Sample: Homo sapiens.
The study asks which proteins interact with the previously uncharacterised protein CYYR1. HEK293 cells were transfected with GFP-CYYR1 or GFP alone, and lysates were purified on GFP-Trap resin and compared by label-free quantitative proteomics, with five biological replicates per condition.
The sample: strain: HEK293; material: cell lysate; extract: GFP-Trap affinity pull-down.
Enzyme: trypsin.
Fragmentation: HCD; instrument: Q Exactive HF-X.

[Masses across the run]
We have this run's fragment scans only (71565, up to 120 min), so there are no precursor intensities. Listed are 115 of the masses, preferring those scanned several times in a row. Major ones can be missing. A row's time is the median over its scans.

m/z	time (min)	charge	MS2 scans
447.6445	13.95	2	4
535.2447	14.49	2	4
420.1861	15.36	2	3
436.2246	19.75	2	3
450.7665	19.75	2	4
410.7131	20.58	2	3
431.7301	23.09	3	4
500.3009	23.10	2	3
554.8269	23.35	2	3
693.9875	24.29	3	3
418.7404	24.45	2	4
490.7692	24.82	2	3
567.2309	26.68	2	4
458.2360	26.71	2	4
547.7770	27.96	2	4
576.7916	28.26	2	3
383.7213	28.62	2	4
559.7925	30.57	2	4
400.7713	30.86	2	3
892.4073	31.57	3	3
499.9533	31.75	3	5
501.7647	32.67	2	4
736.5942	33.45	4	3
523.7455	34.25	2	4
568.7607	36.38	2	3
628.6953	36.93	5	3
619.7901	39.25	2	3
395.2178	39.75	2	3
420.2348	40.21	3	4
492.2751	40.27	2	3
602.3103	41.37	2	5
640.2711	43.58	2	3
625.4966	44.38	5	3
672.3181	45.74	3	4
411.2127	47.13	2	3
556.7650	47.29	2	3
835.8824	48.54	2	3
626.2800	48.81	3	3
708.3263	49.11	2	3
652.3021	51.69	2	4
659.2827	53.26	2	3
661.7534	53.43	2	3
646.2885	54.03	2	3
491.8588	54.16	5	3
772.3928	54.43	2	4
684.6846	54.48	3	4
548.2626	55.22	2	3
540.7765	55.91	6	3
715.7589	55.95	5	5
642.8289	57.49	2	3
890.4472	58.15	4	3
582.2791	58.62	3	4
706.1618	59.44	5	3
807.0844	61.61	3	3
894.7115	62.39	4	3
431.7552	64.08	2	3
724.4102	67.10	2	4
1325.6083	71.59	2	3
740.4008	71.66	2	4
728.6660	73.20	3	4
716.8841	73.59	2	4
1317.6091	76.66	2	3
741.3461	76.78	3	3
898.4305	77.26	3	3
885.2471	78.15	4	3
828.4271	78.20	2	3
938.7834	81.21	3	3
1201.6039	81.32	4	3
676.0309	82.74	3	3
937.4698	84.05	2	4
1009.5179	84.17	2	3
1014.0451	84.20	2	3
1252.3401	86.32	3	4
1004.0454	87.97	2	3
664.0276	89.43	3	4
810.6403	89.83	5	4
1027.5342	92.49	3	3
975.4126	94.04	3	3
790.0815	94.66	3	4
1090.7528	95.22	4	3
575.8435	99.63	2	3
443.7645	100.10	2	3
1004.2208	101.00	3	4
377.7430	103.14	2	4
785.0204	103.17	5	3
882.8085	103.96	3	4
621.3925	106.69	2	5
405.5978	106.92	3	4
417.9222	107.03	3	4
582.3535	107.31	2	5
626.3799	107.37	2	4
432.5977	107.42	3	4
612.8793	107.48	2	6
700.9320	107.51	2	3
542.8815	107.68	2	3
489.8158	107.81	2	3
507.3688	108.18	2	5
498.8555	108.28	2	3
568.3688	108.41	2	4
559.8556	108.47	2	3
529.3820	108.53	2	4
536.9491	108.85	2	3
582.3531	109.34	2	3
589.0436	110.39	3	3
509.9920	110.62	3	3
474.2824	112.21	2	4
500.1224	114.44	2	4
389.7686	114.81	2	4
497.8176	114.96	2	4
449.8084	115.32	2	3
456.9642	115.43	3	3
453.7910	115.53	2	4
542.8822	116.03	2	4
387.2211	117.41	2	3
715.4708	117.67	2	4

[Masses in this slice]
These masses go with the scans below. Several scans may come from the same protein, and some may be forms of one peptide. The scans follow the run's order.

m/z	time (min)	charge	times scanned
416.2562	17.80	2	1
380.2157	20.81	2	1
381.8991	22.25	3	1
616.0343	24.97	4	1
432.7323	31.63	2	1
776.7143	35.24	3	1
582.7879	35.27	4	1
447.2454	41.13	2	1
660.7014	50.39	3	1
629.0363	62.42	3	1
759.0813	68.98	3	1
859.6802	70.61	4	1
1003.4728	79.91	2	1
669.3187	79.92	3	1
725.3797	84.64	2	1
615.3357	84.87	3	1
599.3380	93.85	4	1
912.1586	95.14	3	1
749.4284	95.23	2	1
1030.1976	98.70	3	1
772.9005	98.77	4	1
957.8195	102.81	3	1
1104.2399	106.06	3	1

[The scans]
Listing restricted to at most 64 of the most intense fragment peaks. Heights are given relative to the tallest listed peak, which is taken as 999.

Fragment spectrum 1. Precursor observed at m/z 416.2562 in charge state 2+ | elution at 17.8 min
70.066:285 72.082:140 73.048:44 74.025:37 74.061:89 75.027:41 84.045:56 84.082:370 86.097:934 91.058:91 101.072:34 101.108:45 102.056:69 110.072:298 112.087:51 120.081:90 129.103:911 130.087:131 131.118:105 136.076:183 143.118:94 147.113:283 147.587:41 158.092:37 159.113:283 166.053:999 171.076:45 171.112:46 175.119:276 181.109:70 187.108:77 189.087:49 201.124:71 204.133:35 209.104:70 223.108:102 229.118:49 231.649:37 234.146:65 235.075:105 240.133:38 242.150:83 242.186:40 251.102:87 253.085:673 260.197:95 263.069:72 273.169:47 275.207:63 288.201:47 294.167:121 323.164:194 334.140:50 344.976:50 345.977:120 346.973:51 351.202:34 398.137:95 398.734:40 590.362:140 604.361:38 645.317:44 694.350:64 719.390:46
Labelled peaks:
147.11 → y1 +K
234.15 → y2 +S
590.36 → y5 +RIS
242.15 → b2 +QI
129.10 → y1-H2O
130.09 → y1-NH3
101.07 → a1
84.05 → imm Q-NH3
84.08 → imm K-NH3
86.10 → imm L/I
101.11 → imm K
112.09 → imm R-NH3
Candidate: QIRISSK
How sure: 30%

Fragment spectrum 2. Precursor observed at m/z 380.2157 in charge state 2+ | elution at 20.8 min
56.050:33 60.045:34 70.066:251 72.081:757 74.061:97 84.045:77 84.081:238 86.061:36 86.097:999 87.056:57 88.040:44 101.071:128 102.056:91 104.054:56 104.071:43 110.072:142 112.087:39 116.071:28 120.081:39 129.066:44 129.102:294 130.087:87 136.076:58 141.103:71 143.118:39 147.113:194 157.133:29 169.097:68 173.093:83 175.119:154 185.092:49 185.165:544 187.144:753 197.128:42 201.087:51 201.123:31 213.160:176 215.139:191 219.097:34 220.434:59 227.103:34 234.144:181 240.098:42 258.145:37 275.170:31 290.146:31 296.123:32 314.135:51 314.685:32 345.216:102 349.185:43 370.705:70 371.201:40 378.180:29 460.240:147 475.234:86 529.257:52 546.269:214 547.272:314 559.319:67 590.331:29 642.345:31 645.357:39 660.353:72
Labelled peaks:
147.11 → y1 +K
234.14 → y2 +S
460.24 → y4 +PE
547.27 → y5 +S
660.35 → y6 +L
213.16 → b2 +VL
129.10 → y1-H2O
130.09 → y1-NH3
529.26 → y5-H2O
642.35 → y6-H2O
185.17 → a2
185.09 → int. SP
201.12 → int. LS
227.10 → int. PE
296.12 → int. SPE-H2O
314.14 → int. SPE
60.05 → imm S
70.07 → imm P
72.08 → imm V
84.05 → imm E-H2O
84.08 → imm K-NH3
86.10 → imm L/I
102.06 → imm E
Candidate: VLSPESK
How sure: 95%
From: 3-phosphoinositide-dependent protein kinase 1 (PDPK1, O15530) (or a close relative)

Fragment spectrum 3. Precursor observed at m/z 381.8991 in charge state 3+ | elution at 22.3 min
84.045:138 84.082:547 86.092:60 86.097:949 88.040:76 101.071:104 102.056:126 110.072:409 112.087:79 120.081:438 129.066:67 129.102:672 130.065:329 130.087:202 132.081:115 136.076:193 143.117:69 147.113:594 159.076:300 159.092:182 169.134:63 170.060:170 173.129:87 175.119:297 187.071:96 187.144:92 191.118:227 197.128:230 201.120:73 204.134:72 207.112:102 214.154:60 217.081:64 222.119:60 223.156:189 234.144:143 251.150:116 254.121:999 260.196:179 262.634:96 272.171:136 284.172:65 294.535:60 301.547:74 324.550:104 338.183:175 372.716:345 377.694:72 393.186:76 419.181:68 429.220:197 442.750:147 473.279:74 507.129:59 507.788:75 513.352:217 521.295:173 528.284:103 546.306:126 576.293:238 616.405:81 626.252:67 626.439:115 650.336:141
Labelled peaks:
147.11 → y1 +K
260.20 → y2 +L
616.41 → y5 +LKD
429.22 → b4
528.28 → b5 +V
442.75 → b8++ +LKD
129.10 → y1-H2O
130.09 → y1-NH3
84.08 → imm K-NH3
86.10 → imm L/I
88.04 → imm D
112.09 → imm R-NH3
Candidate: RGNTVLKDLK
How sure: 90%
From: Centrosomal protein 43 (CEP43, O95684)

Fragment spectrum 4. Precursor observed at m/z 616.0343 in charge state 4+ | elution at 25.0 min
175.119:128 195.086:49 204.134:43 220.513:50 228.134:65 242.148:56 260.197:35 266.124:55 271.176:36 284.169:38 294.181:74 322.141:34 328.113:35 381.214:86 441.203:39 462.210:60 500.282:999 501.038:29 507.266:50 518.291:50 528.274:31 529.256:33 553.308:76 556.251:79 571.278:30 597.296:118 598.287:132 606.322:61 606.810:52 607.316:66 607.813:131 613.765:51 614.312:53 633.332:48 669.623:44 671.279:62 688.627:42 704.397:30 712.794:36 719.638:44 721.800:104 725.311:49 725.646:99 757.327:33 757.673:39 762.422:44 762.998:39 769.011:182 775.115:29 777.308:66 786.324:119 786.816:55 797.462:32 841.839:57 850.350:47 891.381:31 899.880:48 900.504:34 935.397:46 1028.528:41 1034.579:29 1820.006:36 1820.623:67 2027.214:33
Labelled peaks:
284.17 → y2 +HK
529.26 → y5 +AAC
462.21 → y8++ +HQE
556.25 → y10++ +TS
613.77 → y11++ +D
671.28 → y12++ +D
721.80 → y13++ +T
786.32 → y14++ +E
850.35 → y15++ +Q
899.88 → y16++ +V
935.40 → y17++ +A
669.62 → y18+++ +H
688.63 → y19+++ +G
769.01 → y21+++ +LQ
762.42 → b8
712.79 → y13-H2O++
777.31 → y14-H2O++
841.84 → y15-NH3++
891.38 → y16-NH3++
381.21 → b4-NH3
266.12 → int. GHA
Candidate: GVLQGHAVQETDDTSHQEAACHK
How sure: 99%
From: Alpha-1-antiproteinase (SERPINA1, P34955, Bos taurus), a common contaminant

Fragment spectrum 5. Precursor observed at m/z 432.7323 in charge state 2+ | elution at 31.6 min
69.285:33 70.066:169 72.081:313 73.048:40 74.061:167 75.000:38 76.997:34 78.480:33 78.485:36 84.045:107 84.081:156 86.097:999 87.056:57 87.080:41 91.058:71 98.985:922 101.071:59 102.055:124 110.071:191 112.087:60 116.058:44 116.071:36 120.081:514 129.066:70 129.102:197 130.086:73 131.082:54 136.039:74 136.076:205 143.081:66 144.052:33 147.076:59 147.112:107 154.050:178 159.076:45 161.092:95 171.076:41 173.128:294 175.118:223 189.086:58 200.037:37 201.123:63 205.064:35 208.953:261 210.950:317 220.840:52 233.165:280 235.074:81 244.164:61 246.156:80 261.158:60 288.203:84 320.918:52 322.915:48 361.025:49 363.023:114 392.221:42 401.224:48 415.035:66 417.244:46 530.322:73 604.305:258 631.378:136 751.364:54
Labelled peaks:
175.12 → y1 +R
246.16 → y2 +A
604.31 → y6
751.36 → y7 +F
261.16 → b2 +LF
233.17 → a2
84.05 → imm E-H2O
86.10 → imm L/I
102.06 → imm E
112.09 → imm R-NH3
120.08 → imm F
Candidate: LFSAAEAR
How sure: 90%
From: Leucine-rich repeat-containing protein 42 (LRRC42, Q9Y546)

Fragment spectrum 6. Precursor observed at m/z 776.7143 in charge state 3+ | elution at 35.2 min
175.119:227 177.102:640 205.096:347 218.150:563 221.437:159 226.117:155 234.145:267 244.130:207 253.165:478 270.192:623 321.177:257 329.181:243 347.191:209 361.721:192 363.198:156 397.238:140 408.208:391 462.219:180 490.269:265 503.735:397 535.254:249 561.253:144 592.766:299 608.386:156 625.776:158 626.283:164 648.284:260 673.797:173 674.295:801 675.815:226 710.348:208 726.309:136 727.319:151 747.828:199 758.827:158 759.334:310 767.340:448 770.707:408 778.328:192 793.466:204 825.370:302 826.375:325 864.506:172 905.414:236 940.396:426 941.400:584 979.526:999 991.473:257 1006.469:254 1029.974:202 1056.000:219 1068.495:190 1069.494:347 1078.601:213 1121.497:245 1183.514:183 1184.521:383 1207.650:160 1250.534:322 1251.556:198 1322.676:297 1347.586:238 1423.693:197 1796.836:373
Labelled peaks:
218.15 → y2 +AK
347.19 → y3 +E
462.22 → y4 +D
648.28 → y6 +GE
905.41 → y8 +KE
1006.47 → y9 +T
503.74 → y9++
1121.50 → y10 +D
561.25 → y10++
1250.53 → y11 +E
625.78 → y11++
1029.97 → y21++
270.19 → b2 +LR
608.39 → b6
361.72 → b8++ +GG
793.47 → b9 +A
397.24 → b9++
864.51 → b10 +A
979.53 → b11 +D
490.27 → b11++
1078.60 → b12 +V
1207.65 → b13 +E
1322.68 → b14 +D
991.47 → b20++
1056.00 → b21++ +E
329.18 → y3-H2O
759.33 → y14-H2O++
253.17 → b2-NH3
175.12 → b3-H2O++
770.71 → prec-H2O+++
226.12 → int. PGA
626.28 → y11++ M+1
Candidate: LRPGALGGAADVEDTKEGEDEAK
How sure: 99%
From: 1-phosphatidylinositol 4,5-bisphosphate phosphodiesterase beta-3 (PLCB3, Q01970)
Apparently also in the isolation window: GFYDKDSSGWSSSK/2 at m/z 775.84, with b2 205.10, y2 234.15, y3 321.18, y4 408.21, b6 726.31, y8 825.37, y9 940.40, y10 1068.50, y11 1183.51

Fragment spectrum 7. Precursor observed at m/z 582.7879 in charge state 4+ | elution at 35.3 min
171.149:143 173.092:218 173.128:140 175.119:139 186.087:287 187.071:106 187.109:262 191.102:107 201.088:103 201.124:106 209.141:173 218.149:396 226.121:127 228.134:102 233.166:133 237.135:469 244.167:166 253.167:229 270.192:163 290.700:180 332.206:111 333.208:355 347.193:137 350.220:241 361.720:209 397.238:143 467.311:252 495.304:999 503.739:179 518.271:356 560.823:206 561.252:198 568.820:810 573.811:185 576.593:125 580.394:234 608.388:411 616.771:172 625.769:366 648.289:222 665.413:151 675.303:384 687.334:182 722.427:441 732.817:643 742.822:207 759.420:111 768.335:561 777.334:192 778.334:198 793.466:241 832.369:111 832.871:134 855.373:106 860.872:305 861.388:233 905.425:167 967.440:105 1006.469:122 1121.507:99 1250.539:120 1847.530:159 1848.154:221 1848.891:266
The same neutral mass as scan 6, in a different charge state and at about the same time. Recurring here: scan 6's y6, y8, y9, y9++, y10, y10++, y11 and y11++.
Labelled peaks:
218.15 → y2 +AK
347.19 → y3 +E
648.29 → y6 +GED
777.33 → y7 +E
905.43 → y8 +K
1006.47 → y9 +T
503.74 → y9++
1121.51 → y10 +D
561.25 → y10++
1250.54 → y11 +E
625.77 → y11++
675.30 → y12++ +V
732.82 → y13++ +D
768.34 → y14++ +A
832.37 → y16++ +GA
860.87 → y17++ +G
270.19 → b2 +LR
495.30 → b5 +PGA
608.39 → b6 +L
665.41 → b7 +G
333.21 → b7++
722.43 → b8 +G
361.72 → b8++
793.47 → b9 +A
397.24 → b9++
201.12 → y2-NH3
616.77 → y11-H2O++
253.17 → b2-NH3
350.22 → b3-NH3
175.12 → b3-H2O++
1848.89 → b19-H2O
467.31 → a5
580.39 → a6
173.09 → int. EA-CO
186.09 → int. GGA
187.07 → int. AD
201.09 → int. EA
228.13 → int. LGG
832.87 → y16++ M+1
Candidate: LRPGALGGAADVEDTKEGEDEAK
How sure: 99%
From: 1-phosphatidylinositol 4,5-bisphosphate phosphodiesterase beta-3 (PLCB3, Q01970)

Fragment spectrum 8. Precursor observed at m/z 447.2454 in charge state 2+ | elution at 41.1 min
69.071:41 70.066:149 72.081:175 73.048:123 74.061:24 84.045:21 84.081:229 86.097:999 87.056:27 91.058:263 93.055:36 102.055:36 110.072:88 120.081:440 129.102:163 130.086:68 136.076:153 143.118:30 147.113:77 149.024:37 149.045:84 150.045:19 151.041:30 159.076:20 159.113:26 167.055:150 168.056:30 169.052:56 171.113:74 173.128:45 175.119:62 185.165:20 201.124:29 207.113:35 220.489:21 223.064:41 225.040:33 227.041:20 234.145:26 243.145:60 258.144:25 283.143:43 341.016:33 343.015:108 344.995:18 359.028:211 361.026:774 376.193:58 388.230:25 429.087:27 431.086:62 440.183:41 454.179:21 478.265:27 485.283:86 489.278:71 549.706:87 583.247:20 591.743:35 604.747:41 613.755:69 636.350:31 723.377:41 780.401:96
Labelled peaks:
175.12 → y1 +R
376.19 → y3 +SN
489.28 → y4 +L
636.35 → y5 +F
723.38 → y6 +S
780.40 → y7 +G
171.11 → b2 +IG
258.14 → b3 +S
143.12 → a2
86.10 → imm L/I
87.06 → imm N
120.08 → imm F
Candidate: IGSFLSNR
How sure: 99%
From: Centrosomal protein 43 (CEP43, O95684)

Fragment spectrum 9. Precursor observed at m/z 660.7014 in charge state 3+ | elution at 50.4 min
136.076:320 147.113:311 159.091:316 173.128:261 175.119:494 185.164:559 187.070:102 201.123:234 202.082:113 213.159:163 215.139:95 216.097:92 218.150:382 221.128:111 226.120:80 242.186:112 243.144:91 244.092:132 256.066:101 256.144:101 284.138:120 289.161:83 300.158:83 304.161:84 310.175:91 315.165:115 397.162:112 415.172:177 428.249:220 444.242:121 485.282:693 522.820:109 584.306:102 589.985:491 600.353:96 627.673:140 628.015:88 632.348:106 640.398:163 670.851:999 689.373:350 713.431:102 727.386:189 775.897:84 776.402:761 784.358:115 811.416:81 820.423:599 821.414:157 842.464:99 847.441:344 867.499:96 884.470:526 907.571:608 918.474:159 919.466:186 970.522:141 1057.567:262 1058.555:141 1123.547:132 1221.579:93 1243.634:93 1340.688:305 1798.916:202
Labelled peaks:
147.11 → y1 +K
218.15 → y2 +A
444.24 → y4 +PE
600.35 → y5 +R
713.43 → y6 +L
842.46 → y7 +E
970.52 → y8 +Q
1057.57 → y9 +S
1243.63 → y10 +W
1340.69 → y11 +P
670.85 → y11++
727.39 → y12++ +I
820.42 → y14++ +GE
884.47 → y15++ +K
589.99 → y15+++
627.67 → y16+++ +L
213.16 → b2 +VL
640.40 → b6
201.12 → y2-NH3
811.42 → y14-H2O++
185.16 → a2
187.07 → int. GE
216.10 → int. SQ
242.19 → int. LK
256.14 → int. PW-CO
284.14 → int. PW
315.17 → int. KGE
428.25 → int. LKGE
159.09 → imm W
Candidate: VLKGEIPWSQELRPEAK
How sure: 99%
From: 3-phosphoinositide-dependent protein kinase 1 (PDPK1, O15530)

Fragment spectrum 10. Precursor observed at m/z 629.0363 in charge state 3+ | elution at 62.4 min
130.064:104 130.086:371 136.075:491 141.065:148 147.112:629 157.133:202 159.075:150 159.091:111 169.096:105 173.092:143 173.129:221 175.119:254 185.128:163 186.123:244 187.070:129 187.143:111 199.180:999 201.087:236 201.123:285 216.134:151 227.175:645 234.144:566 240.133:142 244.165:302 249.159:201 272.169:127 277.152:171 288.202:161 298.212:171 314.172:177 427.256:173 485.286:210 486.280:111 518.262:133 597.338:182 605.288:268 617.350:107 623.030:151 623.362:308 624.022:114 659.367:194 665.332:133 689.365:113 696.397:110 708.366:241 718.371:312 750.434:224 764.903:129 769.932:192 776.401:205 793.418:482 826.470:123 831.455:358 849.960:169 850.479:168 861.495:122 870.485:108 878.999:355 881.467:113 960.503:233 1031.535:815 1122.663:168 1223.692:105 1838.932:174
Labelled peaks:
147.11 → y1 +K
234.14 → y2 +S
1122.66 → y9
1223.69 → y10 +T
750.43 → y12++ +YL
850.48 → y14++ +TV
879.00 → y15++ +G
186.12 → b2 +KG
696.40 → b12++
769.93 → b13++ +F
826.47 → b14++ +L
130.09 → y1-NH3
216.13 → y2-H2O
870.49 → y15-NH3++
169.10 → b2-NH3
861.50 → b15-NH3++
623.03 → prec-H2O+++
623.36 → prec-NH3+++
136.08 → imm Y
Candidate: KGTVYLTPYRVIFLSK
How sure: 99%
From: WW domain-binding protein 2 (WBP2, Q969T9)

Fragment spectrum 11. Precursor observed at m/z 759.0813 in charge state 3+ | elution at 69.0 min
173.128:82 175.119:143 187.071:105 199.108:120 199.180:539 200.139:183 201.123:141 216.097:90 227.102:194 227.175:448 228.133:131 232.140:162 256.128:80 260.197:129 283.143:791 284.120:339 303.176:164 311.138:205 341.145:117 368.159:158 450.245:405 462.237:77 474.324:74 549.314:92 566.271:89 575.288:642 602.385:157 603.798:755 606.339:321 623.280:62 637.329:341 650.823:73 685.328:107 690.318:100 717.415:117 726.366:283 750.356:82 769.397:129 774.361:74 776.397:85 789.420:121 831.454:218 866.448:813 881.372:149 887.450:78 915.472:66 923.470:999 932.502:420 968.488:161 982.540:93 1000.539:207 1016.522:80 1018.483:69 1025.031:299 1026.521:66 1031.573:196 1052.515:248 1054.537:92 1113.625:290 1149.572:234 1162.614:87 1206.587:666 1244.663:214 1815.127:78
Labelled peaks:
260.20 → y2 +LK
474.32 → y4 +TI
602.39 → y6 +GA
717.42 → y7 +D
831.45 → y8 +N
932.50 → y9 +T
1031.57 → y10 +V
1162.61 → y11 +M
968.49 → y19++
1025.03 → y20++ +L
227.18 → b2 +IL
1000.54 → b10
1113.63 → b11 +L
1244.66 → b12 +M
915.47 → y9-NH3
1016.52 → y20-NH3++
982.54 → b10-H2O
199.18 → a2
Candidate: ILLSSGRDASLMVTNDGATILK
How sure: 99%
From: T-complex protein 1 subunit beta (CCT2, P78371)
Apparently also in the isolation window: FYGPEGPYGVFAGR/2 at m/z 758.86, with y1 175.12, y2 232.14, y3 303.18, b2 311.14, b3 368.16, y4 450.25, y5 549.31, y7 769.40, y8 866.45, y9 923.47, y10 1052.52, y11 1149.57, y12 1206.59

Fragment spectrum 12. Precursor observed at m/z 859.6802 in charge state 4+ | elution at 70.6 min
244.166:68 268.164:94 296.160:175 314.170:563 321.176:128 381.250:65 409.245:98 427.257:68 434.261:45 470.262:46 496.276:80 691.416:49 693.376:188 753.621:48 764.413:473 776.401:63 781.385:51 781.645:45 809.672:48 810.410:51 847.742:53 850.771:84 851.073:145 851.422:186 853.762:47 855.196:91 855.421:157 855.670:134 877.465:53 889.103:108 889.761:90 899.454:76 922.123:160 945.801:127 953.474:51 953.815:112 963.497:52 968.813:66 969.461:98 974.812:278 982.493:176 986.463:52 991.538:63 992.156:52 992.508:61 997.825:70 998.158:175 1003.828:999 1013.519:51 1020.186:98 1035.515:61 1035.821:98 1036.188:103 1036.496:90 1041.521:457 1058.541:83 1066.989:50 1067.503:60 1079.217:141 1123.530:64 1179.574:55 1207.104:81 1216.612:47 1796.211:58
Labelled peaks:
321.18 → y3 +SSK
434.26 → y4 +L
693.38 → y7 +GTT
764.41 → y8 +A
991.54 → y10 +NI
496.28 → y10++
899.45 → y16++
963.50 → y17++ +K
1207.10 → y22++
850.77 → y23+++ +H
889.10 → y24+++ +D
922.12 → y25+++ +V
945.80 → y26+++ +A
974.81 → y27+++ +S
1003.83 → y28+++ +S
1041.52 → y29+++ +L
781.39 → y29++++
1079.22 → y30+++ +L
314.17 → b3 +EAL
427.26 → b4 +L
1035.52 → b19++
296.16 → b3-H2O
409.25 → b4-H2O
855.42 → prec-NH3++++
855.67 → prec-NH3++++ M+1
Candidate: EALLSSAVDHGSDEVKFRQDLM[Oxidation]NIAGTTLSSK
How sure: 99%
From: T-complex protein 1 subunit beta (CCT2, P78371)

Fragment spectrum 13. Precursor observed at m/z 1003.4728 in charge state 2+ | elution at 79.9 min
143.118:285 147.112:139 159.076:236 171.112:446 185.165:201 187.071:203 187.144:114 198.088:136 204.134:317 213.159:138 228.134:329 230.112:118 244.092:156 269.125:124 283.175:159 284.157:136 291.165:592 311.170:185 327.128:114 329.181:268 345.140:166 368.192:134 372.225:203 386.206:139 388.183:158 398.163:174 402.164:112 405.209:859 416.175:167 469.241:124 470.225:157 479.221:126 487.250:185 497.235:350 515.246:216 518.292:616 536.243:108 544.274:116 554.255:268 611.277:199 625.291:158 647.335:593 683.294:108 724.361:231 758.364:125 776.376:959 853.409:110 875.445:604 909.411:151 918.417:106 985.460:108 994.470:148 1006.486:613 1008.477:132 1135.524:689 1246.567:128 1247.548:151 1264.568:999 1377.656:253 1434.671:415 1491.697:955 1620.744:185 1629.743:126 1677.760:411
Labelled peaks:
147.11 → y1 +K
204.13 → y2 +G
291.17 → y3 +S
405.21 → y4 +N
518.29 → y5 +L
647.34 → y6 +E
776.38 → y7 +E
875.45 → y8 +V
1006.49 → y9 +M
1135.52 → y10 +E
1264.57 → y11 +E
1377.66 → y12 +L
1434.67 → y13 +G
1491.70 → y14 +G
1620.74 → y15 +E
1677.76 → y16 +G
918.42 → y18++ +GT
171.11 → b2 +VA
228.13 → b3 +G
329.18 → b4 +T
386.21 → b5 +G
515.25 → b6 +E
388.18 → y4-NH3
758.36 → y7-H2O
1246.57 → y11-H2O
1247.55 → y11-NH3
909.41 → y18-H2O++
311.17 → b4-H2O
368.19 → b5-H2O
497.24 → b6-H2O
554.26 → b7-H2O
611.28 → b8-H2O
724.36 → b9-H2O
853.41 → b10-H2O
143.12 → a2
487.25 → a6
994.47 → prec-H2O++
159.08 → int. GT
187.07 → int. GE
230.11 → int. AGT
244.09 → int. GEG
345.14 → int. GTGE
Candidate: VAGTGEGGLEEMVEELNSGK
How sure: 99%
From: Drebrin-like protein (DBNL, Q9UJU6)

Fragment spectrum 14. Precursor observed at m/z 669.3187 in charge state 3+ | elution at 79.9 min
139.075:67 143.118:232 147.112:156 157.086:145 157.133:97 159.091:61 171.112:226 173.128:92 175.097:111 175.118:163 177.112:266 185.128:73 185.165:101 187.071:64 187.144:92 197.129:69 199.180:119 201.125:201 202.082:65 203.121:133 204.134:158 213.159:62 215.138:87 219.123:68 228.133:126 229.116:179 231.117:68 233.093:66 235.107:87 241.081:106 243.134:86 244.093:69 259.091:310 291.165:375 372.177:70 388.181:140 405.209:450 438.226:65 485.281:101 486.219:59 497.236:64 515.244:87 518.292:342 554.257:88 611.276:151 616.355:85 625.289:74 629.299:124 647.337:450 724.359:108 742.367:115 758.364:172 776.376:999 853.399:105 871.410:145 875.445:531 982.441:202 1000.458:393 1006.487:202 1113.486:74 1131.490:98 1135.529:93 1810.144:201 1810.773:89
Same neutral mass as scan 13, in a different charge state and at about the same time. Shared peaks include that scan's y3, y4, y5, y6, y7, y8, y9 and y10.
Labelled peaks:
147.11 → y1 +K
204.13 → y2 +G
291.17 → y3 +S
405.21 → y4 +N
518.29 → y5 +L
647.34 → y6 +E
776.38 → y7 +E
875.45 → y8 +V
438.23 → y8++
1006.49 → y9 +M
1135.53 → y10 +E
171.11 → b2 +VA
228.13 → b3 +G
515.24 → b6 +TGE
742.37 → b9 +GGL
871.41 → b10 +E
1000.46 → b11 +E
1131.49 → b12 +M
388.18 → y4-NH3
758.36 → y7-H2O
497.24 → b6-H2O
554.26 → b7-H2O
611.28 → b8-H2O
724.36 → b9-H2O
853.40 → b10-H2O
982.44 → b11-H2O
1113.49 → b12-H2O
143.12 → a2
187.07 → int. GE
201.13 → int. VE-CO
202.08 → int. NS
203.12 → int. MV-CO
215.14 → int. LE-CO
229.12 → int. VE
231.12 → int. MV
241.08 → int. EE-H2O
243.13 → int. LE
244.09 → int. GEG
259.09 → int. EE
372.18 → int. LEE
486.22 → int. EELN
Candidate: VAGTGEGGLEEMVEELNSGK
How sure: 99%
From: Drebrin-like protein (DBNL, Q9UJU6)

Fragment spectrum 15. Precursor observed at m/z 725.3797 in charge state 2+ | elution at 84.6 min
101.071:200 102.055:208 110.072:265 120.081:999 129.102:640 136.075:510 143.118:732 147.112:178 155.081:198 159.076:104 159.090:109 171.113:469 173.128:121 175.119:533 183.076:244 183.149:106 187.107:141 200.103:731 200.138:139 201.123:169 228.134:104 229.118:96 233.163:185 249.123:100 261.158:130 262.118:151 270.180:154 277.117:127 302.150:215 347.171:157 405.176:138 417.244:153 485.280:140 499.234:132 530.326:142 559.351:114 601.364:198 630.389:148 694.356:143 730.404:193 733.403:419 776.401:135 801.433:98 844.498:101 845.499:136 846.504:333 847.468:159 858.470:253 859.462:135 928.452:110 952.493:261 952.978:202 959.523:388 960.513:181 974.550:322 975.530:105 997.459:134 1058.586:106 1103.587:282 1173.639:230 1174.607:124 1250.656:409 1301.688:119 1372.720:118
Labelled peaks:
175.12 → y1 +R
559.35 → y5
630.39 → y6 +A
733.40 → y7 +C
974.55 → y9 +QL
1103.59 → y10 +E
1250.66 → y11 +F
200.10 → b2 +AQ
347.17 → b3 +F
183.08 → b2-NH3
405.18 → int. QFE
101.07 → imm Q
102.06 → imm E
120.08 → imm F
Candidate: AQFEQLCASLLAR
How sure: 99%
From: Heat shock 70 kDa protein 4L (HSPA4L, O95757)

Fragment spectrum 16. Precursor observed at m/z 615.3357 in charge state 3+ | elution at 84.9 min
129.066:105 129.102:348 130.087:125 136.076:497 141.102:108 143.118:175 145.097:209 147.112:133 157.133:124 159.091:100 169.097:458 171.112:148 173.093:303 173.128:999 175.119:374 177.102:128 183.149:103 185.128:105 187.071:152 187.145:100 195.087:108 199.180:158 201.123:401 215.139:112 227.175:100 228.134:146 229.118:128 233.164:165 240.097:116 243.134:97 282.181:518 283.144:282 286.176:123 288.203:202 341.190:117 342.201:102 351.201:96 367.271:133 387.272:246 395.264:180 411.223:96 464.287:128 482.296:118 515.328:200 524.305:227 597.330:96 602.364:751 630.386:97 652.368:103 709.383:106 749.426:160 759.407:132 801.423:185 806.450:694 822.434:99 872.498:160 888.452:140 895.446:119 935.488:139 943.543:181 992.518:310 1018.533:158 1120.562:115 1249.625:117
Labelled peaks:
175.12 → y1 +R
288.20 → y2 +L
387.27 → y3 +V
515.33 → y4 +Q
602.36 → y5 +S
749.43 → y6 +F
806.45 → y7 +G
935.49 → y8 +E
992.52 → y9 +G
1120.56 → y10 +Q
1249.63 → y11 +E
822.43 → y15++
201.12 → b2 +SL
482.30 → b5 +PAL
351.20 → b4-H2O
464.29 → b5-H2O
173.13 → a2
282.18 → int. LPA
395.26 → int. LPAL
524.31 → int. PALIE
652.37 → int. PALIEQ
Candidate: SLPALIEQGEGFSQVLR
How sure: 99%
From: Kinetochore-associated protein NSL1 homolog (NSL1, Q96IY1)

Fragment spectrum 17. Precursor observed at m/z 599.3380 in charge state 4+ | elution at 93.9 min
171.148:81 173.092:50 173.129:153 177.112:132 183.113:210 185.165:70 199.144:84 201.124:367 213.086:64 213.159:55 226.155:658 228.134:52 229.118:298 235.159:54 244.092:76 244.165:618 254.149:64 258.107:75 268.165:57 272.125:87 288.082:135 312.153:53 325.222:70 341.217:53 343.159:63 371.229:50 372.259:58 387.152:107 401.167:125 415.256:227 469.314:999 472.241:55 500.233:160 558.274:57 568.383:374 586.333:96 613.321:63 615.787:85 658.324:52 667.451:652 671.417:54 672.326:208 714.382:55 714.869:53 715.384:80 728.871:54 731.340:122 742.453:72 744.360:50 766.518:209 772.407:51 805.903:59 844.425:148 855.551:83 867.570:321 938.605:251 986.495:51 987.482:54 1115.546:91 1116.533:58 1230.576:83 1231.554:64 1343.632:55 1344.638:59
Labelled peaks:
244.17 → y2 +PK
372.26 → y3 +K
469.31 → y4 +P
235.16 → y4++
568.38 → y5 +V
667.45 → y6 +V
766.52 → y7 +V
867.57 → y8 +T
938.61 → y9 +A
229.12 → b2 +LD
401.17 → b4 +GD
500.23 → b5 +V
613.32 → b6 +L
744.36 → b7 +M
987.48 → b9 +KD
672.33 → b12++ +VQE
728.87 → b13++ +I
226.16 → y2-H2O
805.90 → b15-H2O++
201.12 → a2
472.24 → a5
171.15 → int. VV-CO
173.09 → int. AT
185.17 → int. VL-CO
199.14 → int. VV
213.16 → int. VL
228.13 → int. VQ
258.11 → int. QE
272.13 → int. GDV
288.08 → int. DGD
325.22 → int. VPK
343.16 → int. DVQ
371.23 → int. ATVV
387.15 → int. DGDV
Candidate: LDGDVLMKDVQEIATVVVPKPK
How sure: 99%
From: Protein LLP homolog (LLPH, Q9BRT6)

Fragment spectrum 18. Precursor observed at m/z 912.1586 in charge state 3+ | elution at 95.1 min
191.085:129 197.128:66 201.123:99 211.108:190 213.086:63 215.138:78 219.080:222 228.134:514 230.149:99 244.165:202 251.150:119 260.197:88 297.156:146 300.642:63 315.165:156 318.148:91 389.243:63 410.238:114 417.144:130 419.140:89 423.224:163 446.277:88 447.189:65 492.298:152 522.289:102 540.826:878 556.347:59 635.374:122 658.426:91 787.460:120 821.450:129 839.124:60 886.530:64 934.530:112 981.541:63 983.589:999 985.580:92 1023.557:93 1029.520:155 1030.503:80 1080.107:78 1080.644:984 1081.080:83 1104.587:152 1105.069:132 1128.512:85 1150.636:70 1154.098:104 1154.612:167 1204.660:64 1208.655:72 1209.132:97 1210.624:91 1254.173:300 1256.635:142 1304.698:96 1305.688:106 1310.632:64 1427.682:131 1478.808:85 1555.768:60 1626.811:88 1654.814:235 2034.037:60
Labelled peaks:
260.20 → y2 +IK
446.28 → y3 +W
658.43 → y5 +VL
886.53 → y7 +ID
983.59 → y8 +P
492.30 → y8++
1080.64 → y9 +P
540.83 → y9++
1478.81 → y13
1104.59 → y19++
1154.10 → y20++ +V
1254.17 → y22++ +SL
228.13 → b2 +VQ
315.17 → b3 +S
1256.64 → b11
1555.77 → b14 +PDS
1654.81 → b15 +V
211.11 → b2-NH3
297.16 → b3-H2O
410.24 → b4-H2O
1030.50 → b19-NH3++
197.13 → int. VP
201.12 → int. SL
213.09 → int. DP
215.14 → int. TI
423.22 → int. PPID
522.29 → int. PPIDV
635.37 → int. PPIDVL
Candidate: VQSLVDTIREDPDSVPPIDVLWIK
How sure: 99%
From: Sulfiredoxin-1 (SRXN1, Q9BYN0)

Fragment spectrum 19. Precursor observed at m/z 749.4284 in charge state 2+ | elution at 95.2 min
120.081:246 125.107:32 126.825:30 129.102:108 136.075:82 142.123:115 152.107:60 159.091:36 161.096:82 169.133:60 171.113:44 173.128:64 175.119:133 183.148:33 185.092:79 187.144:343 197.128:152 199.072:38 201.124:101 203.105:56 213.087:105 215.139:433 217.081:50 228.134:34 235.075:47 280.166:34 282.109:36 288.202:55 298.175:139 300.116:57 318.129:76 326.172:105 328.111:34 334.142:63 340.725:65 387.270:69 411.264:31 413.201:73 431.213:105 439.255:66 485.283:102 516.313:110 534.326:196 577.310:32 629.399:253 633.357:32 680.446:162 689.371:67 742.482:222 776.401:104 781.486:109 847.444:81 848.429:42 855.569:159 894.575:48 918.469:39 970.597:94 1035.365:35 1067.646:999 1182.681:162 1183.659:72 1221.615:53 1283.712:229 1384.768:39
Labelled peaks:
175.12 → y1 +R
288.20 → y2 +L
387.27 → y3 +V
516.31 → y4 +E
629.40 → y5 +L
742.48 → y6 +I
855.57 → y7 +L
970.60 → y8 +D
1067.65 → y9 +P
534.33 → y9++
1182.68 → y10 +D
1283.71 → y11 +T
1384.77 → y12 +T
215.14 → b2 +LT
431.21 → b4 +TD
633.36 → y11-H2O++
197.13 → b2-H2O
298.18 → b3-H2O
413.20 → b4-H2O
187.14 → a2
185.09 → int. DP-CO
199.07 → int. TD-H2O
213.09 → int. DP
217.08 → int. TD
318.13 → int. TTD
326.17 → int. PDL
328.11 → int. DPD
439.26 → int. PDLI
Candidate: LTTDPDLILEVLR
How sure: 99%
From: La-related protein 4 (LARP4, Q71RC2)

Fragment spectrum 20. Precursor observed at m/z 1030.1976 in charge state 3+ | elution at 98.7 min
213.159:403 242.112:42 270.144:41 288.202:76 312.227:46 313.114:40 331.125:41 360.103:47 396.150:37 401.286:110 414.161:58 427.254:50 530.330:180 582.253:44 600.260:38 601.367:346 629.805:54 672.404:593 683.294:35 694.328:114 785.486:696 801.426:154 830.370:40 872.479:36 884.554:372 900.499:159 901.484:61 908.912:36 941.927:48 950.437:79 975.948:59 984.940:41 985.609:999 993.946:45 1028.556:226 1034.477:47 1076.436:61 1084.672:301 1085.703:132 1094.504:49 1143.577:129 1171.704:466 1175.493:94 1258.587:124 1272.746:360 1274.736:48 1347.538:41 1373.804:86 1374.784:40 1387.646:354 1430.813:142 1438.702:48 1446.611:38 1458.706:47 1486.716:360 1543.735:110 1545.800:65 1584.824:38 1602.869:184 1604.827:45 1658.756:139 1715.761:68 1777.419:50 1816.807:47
Labelled peaks:
288.20 → y2 +LR
401.29 → y3 +L
530.33 → y4 +E
601.37 → y5 +A
672.40 → y6 +A
785.49 → y7 +L
884.55 → y8 +V
985.61 → y9 +T
1084.67 → y10 +V
1171.70 → y11 +S
1272.75 → y12 +T
1373.80 → y13 +T
1430.81 → y14 +G
1602.87 → y16 +GD
1438.70 → y27++
213.16 → b2 +VL
312.23 → b3 +V
427.25 → b4 +D
801.43 → b7 +MSR
900.50 → b8 +V
1028.56 → b9 +Q
1143.58 → b10 +D
1258.59 → b11 +D
629.81 → b11++
1387.65 → b12 +E
694.33 → b12++
1486.72 → b13 +V
1543.74 → b14 +G
1658.76 → b15 +D
1715.76 → b16 +G
1816.81 → b17 +T
908.91 → b17++
950.44 → b18-H2O++
993.95 → b19-H2O++
1094.50 → b21-NH3++
331.13 → int. GDGT
360.10 → int. DDE
Candidate: VLVDMSRVQDDEVGDGTTSVTVLAAELLR
How sure: 99%
From: T-complex protein 1 subunit beta (CCT2, P78371)

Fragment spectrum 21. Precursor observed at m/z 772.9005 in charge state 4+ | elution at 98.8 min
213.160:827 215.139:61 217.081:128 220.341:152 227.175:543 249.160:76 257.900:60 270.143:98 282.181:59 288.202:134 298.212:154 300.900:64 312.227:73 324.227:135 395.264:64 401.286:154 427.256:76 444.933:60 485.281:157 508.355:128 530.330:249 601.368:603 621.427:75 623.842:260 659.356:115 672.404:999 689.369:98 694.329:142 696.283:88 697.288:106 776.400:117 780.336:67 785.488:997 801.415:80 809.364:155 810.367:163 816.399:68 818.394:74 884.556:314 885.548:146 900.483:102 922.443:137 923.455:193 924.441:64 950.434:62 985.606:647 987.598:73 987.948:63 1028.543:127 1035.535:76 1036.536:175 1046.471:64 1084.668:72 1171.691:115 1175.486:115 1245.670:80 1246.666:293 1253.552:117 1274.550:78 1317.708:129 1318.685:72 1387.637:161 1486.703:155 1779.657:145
Same neutral mass as scan 20, at another charge and at about the same time. Recurring here: scan 20's y4, y5, y6, y7, y8, y9, y10 and y11.
Labelled peaks:
288.20 → y2 +LR
401.29 → y3 +L
530.33 → y4 +E
601.37 → y5 +A
672.40 → y6 +A
785.49 → y7 +L
884.56 → y8 +V
985.61 → y9 +T
1084.67 → y10 +V
1171.69 → y11 +S
213.16 → b2 +VL
312.23 → b3 +V
427.26 → b4 +D
801.42 → b7 +MSR
900.48 → b8 +V
1028.54 → b9 +Q
1387.64 → b12 +DDE
694.33 → b12++
1486.70 → b13 +V
950.43 → b18-H2O++
227.18 → int. LL
Candidate: VLVDMSRVQDDEVGDGTTSVTVLAAELLR
How sure: 99%
From: T-complex protein 1 subunit beta (CCT2, P78371)

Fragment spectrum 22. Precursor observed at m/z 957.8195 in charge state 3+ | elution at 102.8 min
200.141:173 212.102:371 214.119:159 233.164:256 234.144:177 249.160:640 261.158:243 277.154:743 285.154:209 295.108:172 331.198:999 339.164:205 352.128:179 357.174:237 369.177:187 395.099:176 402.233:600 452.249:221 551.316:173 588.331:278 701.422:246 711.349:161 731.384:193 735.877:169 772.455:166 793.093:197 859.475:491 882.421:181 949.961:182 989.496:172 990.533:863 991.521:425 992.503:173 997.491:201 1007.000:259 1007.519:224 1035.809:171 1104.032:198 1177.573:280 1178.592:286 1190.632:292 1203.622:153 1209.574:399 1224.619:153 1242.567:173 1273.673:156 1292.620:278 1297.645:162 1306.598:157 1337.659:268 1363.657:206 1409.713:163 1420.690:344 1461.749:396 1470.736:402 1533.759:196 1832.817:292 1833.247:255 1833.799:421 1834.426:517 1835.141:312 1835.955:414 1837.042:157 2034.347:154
Labelled peaks:
234.14 → y2 +SK
331.20 → y3 +P
402.23 → y4 +A
588.33 → y6 +SV
701.42 → y7 +L
772.46 → y8 +A
859.48 → y9 +S
990.53 → y10 +M
1190.63 → y12 +TV
1337.66 → y13 +M[Oxidation]
1297.65 → y24++
277.15 → b2 +IY
992.50 → b8
1178.59 → b9 +W
1292.62 → b10 +N
1363.66 → b11 +A
1420.69 → b12 +G
1533.76 → b13 +I
1273.67 → y13-CH4SO
882.42 → b15-H2O++
997.49 → b17-H2O++
249.16 → a2
Candidate: IYFPIRDSWNAGIM[Oxidation]TVMSALSVAPSK with an M+1 precursor
How sure: 60%
Competing matches: IYFPIRDSWN[Deamidated]AGIM[Oxidation]TVMSALSVAPSK [10%]
A deamidated peptide is hard to tell from a heavier isotope of the unmodified one.
From: MICOS complex subunit MIC13 (MICOS13, Q5XKP0), if the peptide is right

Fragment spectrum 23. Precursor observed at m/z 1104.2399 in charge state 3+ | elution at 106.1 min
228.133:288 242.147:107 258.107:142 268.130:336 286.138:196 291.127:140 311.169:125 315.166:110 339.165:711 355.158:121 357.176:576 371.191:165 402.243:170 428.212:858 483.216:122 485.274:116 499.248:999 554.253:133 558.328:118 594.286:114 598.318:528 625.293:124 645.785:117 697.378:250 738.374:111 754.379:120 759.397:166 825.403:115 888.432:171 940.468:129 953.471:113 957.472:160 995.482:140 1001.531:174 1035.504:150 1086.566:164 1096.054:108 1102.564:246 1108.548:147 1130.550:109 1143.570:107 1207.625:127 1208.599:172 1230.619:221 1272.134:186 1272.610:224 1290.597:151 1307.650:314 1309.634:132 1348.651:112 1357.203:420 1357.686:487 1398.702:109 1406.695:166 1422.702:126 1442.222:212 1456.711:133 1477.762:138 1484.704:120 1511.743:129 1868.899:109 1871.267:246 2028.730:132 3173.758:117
Labelled peaks:
402.24 → y3 +LNR
558.33 → y5 +GV
759.40 → y7 +NS
888.43 → y8 +E
1001.53 → y9 +L
1102.56 → y10 +T
1230.62 → y11 +Q
1207.63 → y21++
1272.13 → y22++ +E
1307.65 → y23++ +A
1357.20 → y24++ +V
1442.22 → y26++ +AV
1477.76 → y27++ +A
286.14 → b3 +[Acetyl]-AAT
357.18 → b4 +A
428.21 → b5 +A
499.25 → b6 +A
598.32 → b7 +V
697.38 → b8 +V
1484.70 → b15
1868.90 → b18 +RDL
1511.74 → b29++
268.13 → b3-H2O
339.17 → b4-H2O
1096.05 → b21-H2O++
1456.71 → a15
228.13 → int. VQ
242.15 → int. AAV
315.17 → int. ATAA
Candidate: [Acetyl]-AATAAAVVAEEDTELRDLLVQTLENSGVLNR
How sure: 99%
From: Centrosomal protein 43 (CEP43, O95684)

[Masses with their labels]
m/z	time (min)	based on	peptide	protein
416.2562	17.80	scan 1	QIRISSK (only a guess)	-
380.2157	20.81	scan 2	VLSPESK	PDPK1 (or a close relative)
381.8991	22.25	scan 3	RGNTVLKDLK	CEP43
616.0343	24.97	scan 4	GVLQGHAVQETDDTSHQEAACHK	SERPINA1 of Bos taurus, a contaminant
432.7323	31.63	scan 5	LFSAAEAR	LRRC42
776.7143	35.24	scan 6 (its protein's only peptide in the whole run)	LRPGALGGAADVEDTKEGEDEAK	PLCB3 (rests on one peptide)
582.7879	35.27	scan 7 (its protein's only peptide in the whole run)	LRPGALGGAADVEDTKEGEDEAK	PLCB3 (rests on one peptide)
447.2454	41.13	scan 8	IGSFLSNR	CEP43
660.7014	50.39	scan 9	VLKGEIPWSQELRPEAK	PDPK1
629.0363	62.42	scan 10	KGTVYLTPYRVIFLSK	WBP2
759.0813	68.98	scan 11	ILLSSGRDASLMVTNDGATILK	CCT2
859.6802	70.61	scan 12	EALLSSAVDHGSDEVKFRQDLM[Oxidation]NIAGTTLSSK	CCT2
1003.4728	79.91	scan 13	VAGTGEGGLEEMVEELNSGK	DBNL
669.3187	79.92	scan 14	VAGTGEGGLEEMVEELNSGK	DBNL
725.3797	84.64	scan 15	AQFEQLCASLLAR	HSPA4L
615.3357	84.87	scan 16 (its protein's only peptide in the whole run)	SLPALIEQGEGFSQVLR	NSL1 (rests on one peptide)
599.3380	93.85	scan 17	LDGDVLMKDVQEIATVVVPKPK	LLPH
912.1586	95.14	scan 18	VQSLVDTIREDPDSVPPIDVLWIK	SRXN1
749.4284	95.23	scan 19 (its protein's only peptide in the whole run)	LTTDPDLILEVLR	LARP4 (rests on one peptide)
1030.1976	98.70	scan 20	VLVDMSRVQDDEVGDGTTSVTVLAAELLR	CCT2
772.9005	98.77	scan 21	VLVDMSRVQDDEVGDGTTSVTVLAAELLR	CCT2
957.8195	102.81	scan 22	IYFPIRDSWNAGIM[Oxidation]TVMSALSVAPSK with an M+1 precursor (uncertain)	MICOS13, if the peptide is right
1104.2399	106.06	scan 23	[Acetyl]-AATAAAVVAEEDTELRDLLVQTLENSGVLNR	CEP43

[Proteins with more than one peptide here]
- Scans 2 and 9: 2 peptides of 3-phosphoinositide-dependent protein kinase 1 (PDPK1, O15530). These scans cover residues 229-235 and 493-509 of its 556 residues. 1 of the peptides could also come from a close relative.
- Scans 3, 8 and 23: 3 peptides of Centrosomal protein 43 (CEP43, O95684). These scans cover residues 2-32, 226-233 and 309-318 of its 399 residues.
- Scans 11, 12, 20 and 21: 3 peptides of T-complex protein 1 subunit beta (CCT2, P78371). These scans cover residues 51-72, 83-111 and 139-170 of its 535 residues.